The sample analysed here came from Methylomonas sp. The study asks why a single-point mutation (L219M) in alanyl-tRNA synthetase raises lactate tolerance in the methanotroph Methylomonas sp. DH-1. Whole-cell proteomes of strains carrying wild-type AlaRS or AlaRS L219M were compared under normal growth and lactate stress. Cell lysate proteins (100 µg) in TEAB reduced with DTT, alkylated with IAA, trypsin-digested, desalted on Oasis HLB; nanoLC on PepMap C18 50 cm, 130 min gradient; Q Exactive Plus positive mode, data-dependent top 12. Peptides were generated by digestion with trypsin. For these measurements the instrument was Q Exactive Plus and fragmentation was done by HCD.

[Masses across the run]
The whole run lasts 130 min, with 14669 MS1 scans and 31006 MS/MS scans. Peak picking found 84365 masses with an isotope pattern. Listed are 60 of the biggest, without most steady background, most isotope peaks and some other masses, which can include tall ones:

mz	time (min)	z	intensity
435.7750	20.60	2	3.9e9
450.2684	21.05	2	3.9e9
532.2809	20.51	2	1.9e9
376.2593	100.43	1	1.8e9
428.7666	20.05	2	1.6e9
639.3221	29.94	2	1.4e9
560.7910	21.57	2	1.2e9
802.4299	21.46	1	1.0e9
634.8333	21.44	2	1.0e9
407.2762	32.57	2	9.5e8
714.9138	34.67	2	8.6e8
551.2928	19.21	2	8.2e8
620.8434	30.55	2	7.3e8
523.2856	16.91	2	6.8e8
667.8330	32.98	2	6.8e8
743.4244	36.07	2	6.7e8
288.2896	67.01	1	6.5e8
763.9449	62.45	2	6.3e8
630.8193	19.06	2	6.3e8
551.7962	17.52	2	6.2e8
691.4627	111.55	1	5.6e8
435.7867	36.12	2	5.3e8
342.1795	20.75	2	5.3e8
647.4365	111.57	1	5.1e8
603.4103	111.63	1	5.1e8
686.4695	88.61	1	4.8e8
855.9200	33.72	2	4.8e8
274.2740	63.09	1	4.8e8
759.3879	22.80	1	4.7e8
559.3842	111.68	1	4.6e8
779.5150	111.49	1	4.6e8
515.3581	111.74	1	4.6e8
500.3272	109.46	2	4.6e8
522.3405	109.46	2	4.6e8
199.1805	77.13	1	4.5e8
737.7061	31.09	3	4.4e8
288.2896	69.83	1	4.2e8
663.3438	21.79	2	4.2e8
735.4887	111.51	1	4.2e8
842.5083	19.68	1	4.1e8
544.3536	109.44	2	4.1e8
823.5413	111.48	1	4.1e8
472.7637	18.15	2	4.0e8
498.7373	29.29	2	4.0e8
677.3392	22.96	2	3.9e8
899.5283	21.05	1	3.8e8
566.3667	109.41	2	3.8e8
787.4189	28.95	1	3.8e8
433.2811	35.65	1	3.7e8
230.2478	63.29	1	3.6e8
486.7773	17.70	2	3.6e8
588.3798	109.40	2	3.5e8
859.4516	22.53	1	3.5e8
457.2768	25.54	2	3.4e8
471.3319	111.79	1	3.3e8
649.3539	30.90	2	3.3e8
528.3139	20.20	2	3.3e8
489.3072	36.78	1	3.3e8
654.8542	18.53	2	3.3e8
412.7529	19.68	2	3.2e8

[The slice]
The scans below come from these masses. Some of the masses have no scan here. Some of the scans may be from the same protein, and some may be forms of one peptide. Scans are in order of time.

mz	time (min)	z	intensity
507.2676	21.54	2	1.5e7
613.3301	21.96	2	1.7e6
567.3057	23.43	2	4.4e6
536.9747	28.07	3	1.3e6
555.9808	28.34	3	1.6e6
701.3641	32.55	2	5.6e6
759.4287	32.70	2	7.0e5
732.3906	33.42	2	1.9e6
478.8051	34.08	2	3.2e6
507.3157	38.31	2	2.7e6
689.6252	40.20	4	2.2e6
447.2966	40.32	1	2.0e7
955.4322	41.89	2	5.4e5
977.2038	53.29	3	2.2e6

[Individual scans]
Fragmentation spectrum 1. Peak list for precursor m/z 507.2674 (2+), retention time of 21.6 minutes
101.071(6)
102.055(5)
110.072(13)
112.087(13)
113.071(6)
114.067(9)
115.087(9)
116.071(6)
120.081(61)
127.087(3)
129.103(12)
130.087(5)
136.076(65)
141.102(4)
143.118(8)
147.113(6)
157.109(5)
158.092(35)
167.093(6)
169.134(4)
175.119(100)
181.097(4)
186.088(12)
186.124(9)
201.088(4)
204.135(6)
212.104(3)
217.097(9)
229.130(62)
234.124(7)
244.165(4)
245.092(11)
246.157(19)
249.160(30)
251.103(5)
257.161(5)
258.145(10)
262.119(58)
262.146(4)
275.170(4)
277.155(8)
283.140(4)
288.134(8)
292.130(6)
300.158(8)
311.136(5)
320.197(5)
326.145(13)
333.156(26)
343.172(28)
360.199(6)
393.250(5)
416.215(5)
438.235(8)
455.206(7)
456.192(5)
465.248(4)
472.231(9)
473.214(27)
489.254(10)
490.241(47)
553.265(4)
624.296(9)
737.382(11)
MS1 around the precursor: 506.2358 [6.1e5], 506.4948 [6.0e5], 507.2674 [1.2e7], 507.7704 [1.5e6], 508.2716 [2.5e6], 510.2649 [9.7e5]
ID: LYLADYQK (prob. 99%)
Peak identities: y1 at 147.113, y2 at 275.170, y3 at 438.235, y4 at 553.265, y5 at 624.296, y6 at 737.382, b2 at 277.155, y1-H2O at 129.103, y1-NH3 at 130.087, y2-H2O at 257.161, y2-NH3 at 258.145, a2 at 249.160, imm Q at 101.071, imm Y at 136.076

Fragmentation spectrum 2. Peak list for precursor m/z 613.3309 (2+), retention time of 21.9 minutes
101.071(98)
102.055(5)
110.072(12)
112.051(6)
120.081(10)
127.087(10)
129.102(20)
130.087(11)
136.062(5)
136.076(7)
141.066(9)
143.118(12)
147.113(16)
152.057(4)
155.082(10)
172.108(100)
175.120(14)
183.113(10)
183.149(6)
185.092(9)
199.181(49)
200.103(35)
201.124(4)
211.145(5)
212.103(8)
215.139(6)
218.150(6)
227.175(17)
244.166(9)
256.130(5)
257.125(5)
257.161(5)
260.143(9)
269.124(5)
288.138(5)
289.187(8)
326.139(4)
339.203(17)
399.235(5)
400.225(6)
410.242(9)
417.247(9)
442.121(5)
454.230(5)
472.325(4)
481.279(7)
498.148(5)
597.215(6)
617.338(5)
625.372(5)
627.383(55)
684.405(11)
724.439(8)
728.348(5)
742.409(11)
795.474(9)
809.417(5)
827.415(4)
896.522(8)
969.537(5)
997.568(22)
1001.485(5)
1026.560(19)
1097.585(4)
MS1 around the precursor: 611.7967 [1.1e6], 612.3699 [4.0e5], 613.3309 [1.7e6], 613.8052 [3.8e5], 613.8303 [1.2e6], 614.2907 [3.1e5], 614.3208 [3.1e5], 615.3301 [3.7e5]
ID: [Carbamidomethyl]-AAGGGIDPLQAAK (prob. 60%) / [Carbamidomethyl]-AAGGGIDPIQAAK (prob. 10%) / none of these (prob. 30%)
Leucine and isoleucine cannot be told apart here.
Peak identities (top candidate): y1 at 147.113, y2 at 218.150, y3 at 289.187, y4 at 417.247, y6 at 627.383, y7 at 742.409, y10 at 969.537, y11 at 1026.560, b2 at 200.103, b3 at 257.125, b9 at 809.417, y1-H2O at 129.102, y1-NH3 at 130.087, y2-NH3 at 201.124, y4-H2O at 399.235, a1 at 101.071, a2 at 172.108, int. PL-CO at 183.149, int. PL at 211.145, int. PLQ at 339.203, int. PLQA at 410.242, int. DPLQ at 454.230, int. PLQAA at 481.279

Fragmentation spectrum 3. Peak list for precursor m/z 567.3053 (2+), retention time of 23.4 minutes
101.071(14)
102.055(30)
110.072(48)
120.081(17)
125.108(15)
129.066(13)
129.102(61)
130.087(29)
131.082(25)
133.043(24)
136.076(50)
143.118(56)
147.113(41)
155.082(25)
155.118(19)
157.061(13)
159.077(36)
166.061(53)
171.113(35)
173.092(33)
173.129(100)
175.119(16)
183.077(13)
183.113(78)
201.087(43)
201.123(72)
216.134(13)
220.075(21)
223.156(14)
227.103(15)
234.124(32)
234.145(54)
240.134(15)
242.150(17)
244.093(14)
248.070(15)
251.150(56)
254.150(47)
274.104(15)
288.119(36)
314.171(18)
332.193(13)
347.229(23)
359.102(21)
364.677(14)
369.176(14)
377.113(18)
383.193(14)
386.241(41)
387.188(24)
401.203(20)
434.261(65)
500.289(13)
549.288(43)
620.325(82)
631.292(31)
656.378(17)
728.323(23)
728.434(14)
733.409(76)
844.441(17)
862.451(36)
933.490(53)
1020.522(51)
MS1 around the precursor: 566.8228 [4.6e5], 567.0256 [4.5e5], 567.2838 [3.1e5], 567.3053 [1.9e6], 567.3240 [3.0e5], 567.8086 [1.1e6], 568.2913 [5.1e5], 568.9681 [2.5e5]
ID: LSAELADSLSK (prob. 99%)
Peak identities: y1 at 147.113, y2 at 234.145, y3 at 347.229, y4 at 434.261, y5 at 549.288, y6 at 620.325, y7 at 733.409, y8 at 862.451, y9 at 933.490, y10 at 1020.522, b2 at 201.123, b4 at 401.203, y1-H2O at 129.102, y1-NH3 at 130.087, y2-H2O at 216.134, y8-H2O at 844.441, b2-H2O at 183.113, b3-H2O at 254.150, b4-H2O at 383.193, a2 at 173.129, int. SA-CO at 131.082, int. SA at 159.077, int. AE-CO at 173.092, int. AE-H2O at 183.077, int. AE at 201.087, int. ADS at 274.104, int. SAE at 288.119, int. AEL at 314.171, int. LADS at 387.188, imm E at 102.055

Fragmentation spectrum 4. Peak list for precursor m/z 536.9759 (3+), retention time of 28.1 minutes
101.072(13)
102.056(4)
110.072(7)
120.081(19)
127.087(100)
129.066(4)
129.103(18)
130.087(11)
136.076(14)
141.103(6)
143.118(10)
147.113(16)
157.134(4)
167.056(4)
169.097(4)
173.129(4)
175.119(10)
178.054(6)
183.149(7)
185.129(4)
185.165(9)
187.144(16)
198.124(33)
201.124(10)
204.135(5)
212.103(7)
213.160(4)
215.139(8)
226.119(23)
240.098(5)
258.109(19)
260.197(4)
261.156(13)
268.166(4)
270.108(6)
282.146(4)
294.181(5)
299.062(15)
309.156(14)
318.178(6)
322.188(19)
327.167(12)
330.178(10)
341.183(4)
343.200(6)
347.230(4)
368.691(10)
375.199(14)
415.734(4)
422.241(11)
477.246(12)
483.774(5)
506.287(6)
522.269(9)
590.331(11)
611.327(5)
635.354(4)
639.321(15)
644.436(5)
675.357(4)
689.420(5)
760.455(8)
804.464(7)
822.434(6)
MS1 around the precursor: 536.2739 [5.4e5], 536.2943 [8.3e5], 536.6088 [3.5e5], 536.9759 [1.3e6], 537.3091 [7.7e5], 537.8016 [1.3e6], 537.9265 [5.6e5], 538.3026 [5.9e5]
ID: GAADRPAPIASALASIK (prob. 95%)
Peak identities: y1 at 147.113, y2 at 260.197, y3 at 347.230, y7 at 689.420, y8 at 760.455, b2 at 129.066, b7 at 639.321, b8++ at 368.691, b15++ at 675.357, y1-H2O at 129.103, y1-NH3 at 130.087, y4-NH3++ at 201.124, a2 at 101.072, a7 at 611.327

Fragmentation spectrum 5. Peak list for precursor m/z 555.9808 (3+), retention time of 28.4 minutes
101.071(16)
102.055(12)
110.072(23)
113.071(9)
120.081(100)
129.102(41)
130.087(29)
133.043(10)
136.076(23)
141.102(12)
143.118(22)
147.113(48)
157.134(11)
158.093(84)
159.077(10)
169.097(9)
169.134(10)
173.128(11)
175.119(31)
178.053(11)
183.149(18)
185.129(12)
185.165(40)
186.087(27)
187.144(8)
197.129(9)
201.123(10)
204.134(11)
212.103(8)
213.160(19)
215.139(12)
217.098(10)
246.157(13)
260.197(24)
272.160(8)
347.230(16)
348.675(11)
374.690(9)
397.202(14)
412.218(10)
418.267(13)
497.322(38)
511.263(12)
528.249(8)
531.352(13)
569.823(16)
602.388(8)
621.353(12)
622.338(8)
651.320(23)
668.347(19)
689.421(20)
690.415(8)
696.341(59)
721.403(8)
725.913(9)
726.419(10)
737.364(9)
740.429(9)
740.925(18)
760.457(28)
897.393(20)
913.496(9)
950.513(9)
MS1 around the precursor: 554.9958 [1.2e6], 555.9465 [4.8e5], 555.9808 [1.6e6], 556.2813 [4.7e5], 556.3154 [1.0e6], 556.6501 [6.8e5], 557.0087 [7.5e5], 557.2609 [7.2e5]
Against scan 4, the neutral mass is about 57.01 Da heavier. The peaks in common include scan 4's y1, y2, y3, y7 and y8. Shifted by that mass, divided by the ion's charge: that scan's b2 to 186.087, b7 to 696.341, b8++ to 397.202.
ID: [Carbamidomethyl]-GAADRPAPIASALASIK (prob. 75%) / none of these (prob. 25%)
Peak identities: y1 at 147.113, y2 at 260.197, y3 at 347.230, y4 at 418.267, y5 at 531.352, y6 at 602.388, y7 at 689.421, y8 at 760.457, y15++ at 740.925, b2 at 186.087, b5 at 528.249, b7 at 696.341, b7++ at 348.675, b8++ at 397.202, y1-H2O at 129.102, y1-NH3 at 130.087, y4-NH3++ at 201.123, a2 at 158.093, a7 at 668.347, int. IAS at 272.160

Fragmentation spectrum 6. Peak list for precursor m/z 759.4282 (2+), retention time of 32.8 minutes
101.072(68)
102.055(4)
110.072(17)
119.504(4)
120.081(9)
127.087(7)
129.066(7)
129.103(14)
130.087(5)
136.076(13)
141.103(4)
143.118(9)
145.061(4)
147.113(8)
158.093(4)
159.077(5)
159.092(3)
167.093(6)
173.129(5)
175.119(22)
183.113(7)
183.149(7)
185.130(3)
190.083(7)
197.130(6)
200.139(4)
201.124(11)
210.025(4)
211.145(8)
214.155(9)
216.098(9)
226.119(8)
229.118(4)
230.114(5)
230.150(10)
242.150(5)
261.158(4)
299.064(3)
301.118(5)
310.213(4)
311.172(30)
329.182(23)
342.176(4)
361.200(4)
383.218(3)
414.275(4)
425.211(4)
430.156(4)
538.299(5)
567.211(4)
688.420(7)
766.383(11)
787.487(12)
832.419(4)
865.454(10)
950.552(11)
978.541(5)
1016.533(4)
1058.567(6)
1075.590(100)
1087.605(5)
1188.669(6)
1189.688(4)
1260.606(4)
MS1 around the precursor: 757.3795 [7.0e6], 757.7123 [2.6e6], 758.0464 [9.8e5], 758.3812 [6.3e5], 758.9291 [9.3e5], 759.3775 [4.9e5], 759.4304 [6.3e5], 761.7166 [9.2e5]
ID: LSQIPLVNQVYSR at M+1 (prob. 99%)
Peak identities: y1 at 175.119, y3 at 425.211, y6 at 766.383, y7 at 865.454, y8 at 978.541, y9 at 1075.590, y9++ at 538.299, y10 at 1188.669, b2 at 201.124, b3 at 329.182, y1-NH3 at 158.093, y9-NH3 at 1058.567, b2-H2O at 183.113, b3-H2O at 311.172, a2 at 173.129, int. IP-CO at 183.149, int. IP at 211.145, int. QI-CO at 214.155, int. SQ at 216.098, int. QI at 242.150, int. PLV at 310.213, int. VNQ at 342.176, imm Q at 101.072, imm Y at 136.076

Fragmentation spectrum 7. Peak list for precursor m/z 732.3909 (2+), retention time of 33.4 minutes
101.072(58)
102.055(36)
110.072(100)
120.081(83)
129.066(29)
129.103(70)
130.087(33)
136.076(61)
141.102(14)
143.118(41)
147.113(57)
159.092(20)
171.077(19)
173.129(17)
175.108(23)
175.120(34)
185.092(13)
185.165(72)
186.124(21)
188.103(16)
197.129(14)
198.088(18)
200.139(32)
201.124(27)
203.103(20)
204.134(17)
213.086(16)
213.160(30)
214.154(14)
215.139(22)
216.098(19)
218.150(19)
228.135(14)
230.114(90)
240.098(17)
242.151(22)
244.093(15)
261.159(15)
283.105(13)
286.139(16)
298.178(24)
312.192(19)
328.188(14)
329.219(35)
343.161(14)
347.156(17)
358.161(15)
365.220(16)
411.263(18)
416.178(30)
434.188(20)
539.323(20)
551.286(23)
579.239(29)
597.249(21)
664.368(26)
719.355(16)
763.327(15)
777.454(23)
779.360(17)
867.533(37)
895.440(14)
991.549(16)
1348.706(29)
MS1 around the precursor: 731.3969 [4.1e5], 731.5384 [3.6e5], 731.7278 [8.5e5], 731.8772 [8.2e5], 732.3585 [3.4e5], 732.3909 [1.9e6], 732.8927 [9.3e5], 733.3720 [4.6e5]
ID: NTQQDVLLADFAK at M+1 (prob. 90%)
Peak identities: y1 at 147.113, y2 at 218.150, y3 at 365.220, y5 at 551.286, y6 at 664.368, y7 at 777.454, y9 at 991.549, y12 at 1348.706, b2 at 216.098, y1-H2O at 129.103, y1-NH3 at 130.087, y2-H2O at 200.139, y2-NH3 at 201.124, b2-H2O at 198.088, a2 at 188.103, int. DVL at 328.188, int. QDV at 343.161, imm Q at 101.072, imm F at 120.081

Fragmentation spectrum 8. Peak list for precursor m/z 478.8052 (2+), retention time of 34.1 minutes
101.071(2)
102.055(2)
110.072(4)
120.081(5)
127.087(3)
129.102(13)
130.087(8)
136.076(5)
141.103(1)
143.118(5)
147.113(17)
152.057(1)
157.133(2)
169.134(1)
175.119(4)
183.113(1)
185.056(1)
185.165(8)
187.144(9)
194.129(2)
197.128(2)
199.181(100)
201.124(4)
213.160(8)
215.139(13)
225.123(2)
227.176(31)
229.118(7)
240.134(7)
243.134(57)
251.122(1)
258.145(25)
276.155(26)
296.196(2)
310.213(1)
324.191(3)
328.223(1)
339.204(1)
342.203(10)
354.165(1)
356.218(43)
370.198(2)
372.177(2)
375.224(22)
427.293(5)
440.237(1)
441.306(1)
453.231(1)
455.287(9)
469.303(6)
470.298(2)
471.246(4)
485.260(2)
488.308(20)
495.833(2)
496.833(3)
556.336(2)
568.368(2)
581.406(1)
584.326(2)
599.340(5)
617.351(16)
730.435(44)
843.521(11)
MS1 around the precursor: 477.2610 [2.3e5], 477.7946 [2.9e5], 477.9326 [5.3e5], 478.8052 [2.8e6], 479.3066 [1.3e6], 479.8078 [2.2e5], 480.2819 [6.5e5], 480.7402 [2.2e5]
ID: LLLELVEK (prob. 99%)
Peak identities: y1 at 147.113, y2 at 276.155, y3 at 375.224, y4 at 488.308, y5 at 617.351, y6 at 730.435, y7 at 843.521, b2 at 227.176, b4 at 469.303, y1-H2O at 129.102, y1-NH3 at 130.087, y2-H2O at 258.145, y4-H2O at 470.298, y5-H2O at 599.340, a2 at 199.181, a4 at 441.306, int. LV-CO at 185.165, int. VE-CO at 201.124, int. LV at 213.160, int. LE-CO at 215.139, int. LE-H2O at 225.123, int. VE at 229.118, int. LE at 243.134, int. ELV-H2O at 324.191, int. ELV at 342.203, int. LLE at 356.218, int. LELV at 455.287, int. ELVE at 471.246, imm E at 102.055

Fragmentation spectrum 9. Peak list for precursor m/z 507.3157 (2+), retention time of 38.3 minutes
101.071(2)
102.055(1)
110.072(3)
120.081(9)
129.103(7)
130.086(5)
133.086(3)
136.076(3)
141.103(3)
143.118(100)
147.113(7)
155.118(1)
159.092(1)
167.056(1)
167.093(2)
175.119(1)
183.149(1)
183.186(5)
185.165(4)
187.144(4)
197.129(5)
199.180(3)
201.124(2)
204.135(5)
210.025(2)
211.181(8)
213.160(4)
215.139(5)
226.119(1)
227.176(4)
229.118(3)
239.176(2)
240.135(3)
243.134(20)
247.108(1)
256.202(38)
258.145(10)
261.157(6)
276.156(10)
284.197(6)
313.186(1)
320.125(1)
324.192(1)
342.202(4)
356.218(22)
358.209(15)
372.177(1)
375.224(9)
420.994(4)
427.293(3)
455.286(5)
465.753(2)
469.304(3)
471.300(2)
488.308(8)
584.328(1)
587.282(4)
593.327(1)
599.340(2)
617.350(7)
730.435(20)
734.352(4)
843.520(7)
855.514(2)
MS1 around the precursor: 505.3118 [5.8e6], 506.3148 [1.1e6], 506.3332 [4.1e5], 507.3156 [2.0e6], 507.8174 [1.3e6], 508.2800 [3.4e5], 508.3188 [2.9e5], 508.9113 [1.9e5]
Relative to scan 8, the neutral mass is about 57.02 Da heavier. The peaks in common include scan 8's y1, y2, y3, y4, y5, y6 and y7. Shifted by that mass: that scan's b2 to 284.197.
ID: [Carbamidomethyl]-LLLELVEK (prob. 90%)
Peak identities: y1 at 147.113, y2 at 276.156, y3 at 375.224, y4 at 488.308, y5 at 617.350, y6 at 730.435, y7 at 843.520, b2 at 284.197, y1-H2O at 129.103, y1-NH3 at 130.086, y2-H2O at 258.145, y5-H2O at 599.340, a1 at 143.118, a2 at 256.202, int. LV-CO at 185.165, int. LL-CO at 199.180, int. VE-CO at 201.124, int. LV at 213.160, int. LE-CO at 215.139, int. LL at 227.176, int. VE at 229.118, int. LE at 243.134, int. ELV-H2O at 324.192, int. ELV at 342.202, int. LLE at 356.218, int. LELV at 455.286, int. LLEL at 469.304, imm E at 102.055

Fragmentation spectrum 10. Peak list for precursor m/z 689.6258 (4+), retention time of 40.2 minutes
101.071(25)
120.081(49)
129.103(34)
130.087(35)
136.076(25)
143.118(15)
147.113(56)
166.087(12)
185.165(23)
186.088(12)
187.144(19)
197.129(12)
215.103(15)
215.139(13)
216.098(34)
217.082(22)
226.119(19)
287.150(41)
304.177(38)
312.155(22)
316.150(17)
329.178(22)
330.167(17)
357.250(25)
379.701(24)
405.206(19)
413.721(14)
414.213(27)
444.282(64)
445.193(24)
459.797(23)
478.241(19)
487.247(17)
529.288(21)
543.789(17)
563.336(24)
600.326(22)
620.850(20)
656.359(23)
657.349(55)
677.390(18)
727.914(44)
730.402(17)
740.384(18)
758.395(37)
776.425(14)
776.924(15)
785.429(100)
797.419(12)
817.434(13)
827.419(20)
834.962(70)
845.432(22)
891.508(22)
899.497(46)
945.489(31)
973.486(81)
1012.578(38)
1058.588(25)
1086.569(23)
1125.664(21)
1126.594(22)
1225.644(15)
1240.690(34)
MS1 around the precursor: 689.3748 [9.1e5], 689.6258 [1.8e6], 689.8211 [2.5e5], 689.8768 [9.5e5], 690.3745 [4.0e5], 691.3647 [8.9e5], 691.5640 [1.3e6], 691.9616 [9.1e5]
ID: FRPQAGTSQLVDTLDLLSRPDSPLK at M+1 (prob. 99%)
Peak identities: y1 at 147.113, y3 at 357.250, y4 at 444.282, y6 at 656.359, y8 at 899.497, y9 at 1012.578, y10 at 1125.664, y10++ at 563.336, y11 at 1240.690, y11++ at 620.850, y12++ at 677.390, y13++ at 727.914, y14++ at 785.429, y15++ at 834.962, y16++ at 891.508, b2 at 304.177, b4 at 529.288, b5 at 600.326, b6 at 657.349, b6++ at 329.178, b7 at 758.395, b7++ at 379.701, b8 at 845.432, b9 at 973.486, b9++ at 487.247, b10 at 1086.569, b10++ at 543.789, y1-H2O at 129.103, y1-NH3 at 130.087, y14-H2O++ at 776.425, b2-NH3 at 287.150, b7-H2O at 740.384, b8-H2O at 827.419, b8-H2O++ at 414.213, b9-H2O++ at 478.241, a7 at 730.402, a8 at 817.434, a9 at 945.489, int. TL-CO at 187.144, int. TL-H2O at 197.129, int. VD at 215.103, int. TL at 215.139, int. SQ at 216.098, int. DT at 217.082, int. PQ at 226.119, int. DTL-H2O at 312.155, int. VDT at 316.150, int. DTL at 330.167, int. DTLD at 445.193, imm Q at 101.071, imm F at 120.081, y14-H2O++ M+1 at 776.924

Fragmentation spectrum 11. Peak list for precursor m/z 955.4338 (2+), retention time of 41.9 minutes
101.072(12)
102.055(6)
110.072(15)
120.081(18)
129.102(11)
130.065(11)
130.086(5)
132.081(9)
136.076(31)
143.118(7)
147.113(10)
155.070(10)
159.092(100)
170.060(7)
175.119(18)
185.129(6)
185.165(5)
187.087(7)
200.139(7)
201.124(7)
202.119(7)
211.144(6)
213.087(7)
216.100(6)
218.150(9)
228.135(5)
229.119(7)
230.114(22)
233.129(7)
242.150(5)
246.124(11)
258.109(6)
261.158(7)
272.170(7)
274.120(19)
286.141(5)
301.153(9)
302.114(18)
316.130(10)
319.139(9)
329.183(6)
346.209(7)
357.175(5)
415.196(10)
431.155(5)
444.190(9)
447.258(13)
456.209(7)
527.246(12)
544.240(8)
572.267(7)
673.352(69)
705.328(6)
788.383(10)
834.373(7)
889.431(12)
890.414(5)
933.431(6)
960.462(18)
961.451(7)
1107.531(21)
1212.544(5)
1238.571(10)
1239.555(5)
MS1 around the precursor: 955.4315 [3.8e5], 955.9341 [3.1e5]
ID: LDWEQMFATDPETQAK (prob. 99%)
Peak identities: y1 at 147.113, y2 at 218.150, y3 at 346.209, y4 at 447.258, y6 at 673.352, y7 at 788.383, y8 at 889.431, y9 at 960.462, y10 at 1107.531, y11 at 1238.571, b2 at 229.119, b3 at 415.196, b4 at 544.240, y1-H2O at 129.102, y1-NH3 at 130.086, y2-H2O at 200.139, y3-NH3 at 329.183, a2 at 201.124, int. TQ-CO at 202.119, int. DP at 213.087, int. TQ at 230.114, int. EQ at 258.109, int. DW-CO at 274.120, int. TQA at 301.153, int. DW at 302.114, int. WE at 316.130, int. DWE at 431.155, int. WEQ at 444.190, int. PETQ at 456.209, int. PETQA at 527.246, imm Q at 101.072, imm E at 102.055, imm F at 120.081, imm W at 159.092

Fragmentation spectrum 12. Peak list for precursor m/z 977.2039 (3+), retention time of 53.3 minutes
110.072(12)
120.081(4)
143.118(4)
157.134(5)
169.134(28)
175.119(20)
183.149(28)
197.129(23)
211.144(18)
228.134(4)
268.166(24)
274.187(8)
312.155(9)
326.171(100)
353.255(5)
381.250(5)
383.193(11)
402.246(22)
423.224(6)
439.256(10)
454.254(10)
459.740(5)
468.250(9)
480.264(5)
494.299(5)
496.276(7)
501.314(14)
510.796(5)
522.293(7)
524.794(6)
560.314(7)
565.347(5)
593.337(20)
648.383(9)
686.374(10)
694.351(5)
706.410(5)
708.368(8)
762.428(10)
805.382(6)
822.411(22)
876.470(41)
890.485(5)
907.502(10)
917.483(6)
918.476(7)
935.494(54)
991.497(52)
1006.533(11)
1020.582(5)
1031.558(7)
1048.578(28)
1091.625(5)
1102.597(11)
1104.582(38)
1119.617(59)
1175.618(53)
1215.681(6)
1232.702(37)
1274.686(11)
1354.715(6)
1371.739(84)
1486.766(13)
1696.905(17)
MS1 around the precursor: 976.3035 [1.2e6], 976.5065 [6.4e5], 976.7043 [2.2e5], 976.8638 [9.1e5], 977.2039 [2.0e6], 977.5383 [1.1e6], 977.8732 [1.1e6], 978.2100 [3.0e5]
ID: LQTHLDNLLALPLDPVAIDNNFVGAVR at M+1 (prob. 99%)
Peak identities: y1 at 175.119, y2 at 274.187, y4 at 402.246, y5 at 501.314, y6 at 648.383, y7 at 762.428, y8 at 876.470, y9 at 991.497, y10 at 1104.582, y11 at 1175.618, y12 at 1274.686, y13 at 1371.739, y13++ at 686.374, y14 at 1486.766, y16 at 1696.905, b5 at 593.337, b6 at 708.368, b7 at 822.411, b8 at 935.494, b8++ at 468.250, b9 at 1048.578, b9++ at 524.794, b10 at 1119.617, b10++ at 560.314, b11 at 1232.702, y13-NH3 at 1354.715, b3-NH3 at 326.171, b7-NH3 at 805.382, b8-H2O at 917.483, b8-NH3 at 918.476, b8-NH3++ at 459.740, b9-NH3 at 1031.558, b10-NH3 at 1102.597, b11-NH3 at 1215.681, a5 at 565.347, a8 at 907.502, a9 at 1020.582, a10 at 1091.625, int. PV-CO at 169.134, int. LP-CO at 183.149, int. PV at 197.129, int. LP at 211.144, int. NL at 228.134, int. PVA at 268.166, int. DPV at 312.155, int. PVAI at 381.250, int. DPVA at 383.193, int. PLDP at 423.224, int. LPLD at 439.256, int. PVAID at 496.276, int. PLDPV at 522.293, imm H at 110.072, imm F at 120.081

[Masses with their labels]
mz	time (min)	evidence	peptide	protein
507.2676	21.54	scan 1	LYLADYQK	Type VI secretion protein (A0A177N9I9)
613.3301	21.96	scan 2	[Carbamidomethyl]-AAGGGIDPLQAAK (uncertain)	Type VI secretion protein (A0A177N9I9), if the peptide is right
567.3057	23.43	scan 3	LSAELADSLSK	Type VI secretion protein (A0A177N9I9)
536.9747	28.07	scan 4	GAADRPAPIASALASIK	Type VI secretion protein (A0A177N9I9)
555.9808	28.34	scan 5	[Carbamidomethyl]-GAADRPAPIASALASIK (uncertain)	Type VI secretion protein (A0A177N9I9), if the peptide is right
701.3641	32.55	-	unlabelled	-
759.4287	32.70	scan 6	LSQIPLVNQVYSR at M+1	Type VI secretion protein (A0A177N9I9)
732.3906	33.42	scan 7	NTQQDVLLADFAK at M+1	Type VI secretion protein (A0A177N9I9)
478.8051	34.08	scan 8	LLLELVEK	Type VI secretion protein (A0A177N9I9)
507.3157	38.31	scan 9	[Carbamidomethyl]-LLLELVEK	Type VI secretion protein (A0A177N9I9)
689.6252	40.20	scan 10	FRPQAGTSQLVDTLDLLSRPDSPLK at M+1	Type VI secretion protein (A0A177N9I9)
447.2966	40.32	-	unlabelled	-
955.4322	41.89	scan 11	LDWEQMFATDPETQAK	Type VI secretion protein (A0A177N9I9)
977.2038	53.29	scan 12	LQTHLDNLLALPLDPVAIDNNFVGAVR at M+1	Type VI secretion protein (A0A177N9I9)

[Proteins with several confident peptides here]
- Scans 1, 3, 4, 6, 7, 8, 9, 10, 11 and 12: 9 peptides of Type VI secretion protein (A1507_15800, A0A177N9I9, Methylomonas koyamae). These scans cover residues 607-649, 652-664, 756-763, 774-806, 813-823, 868-884 and 981-993 of its 1185 residues. Scans 2 and 5 may belong here too.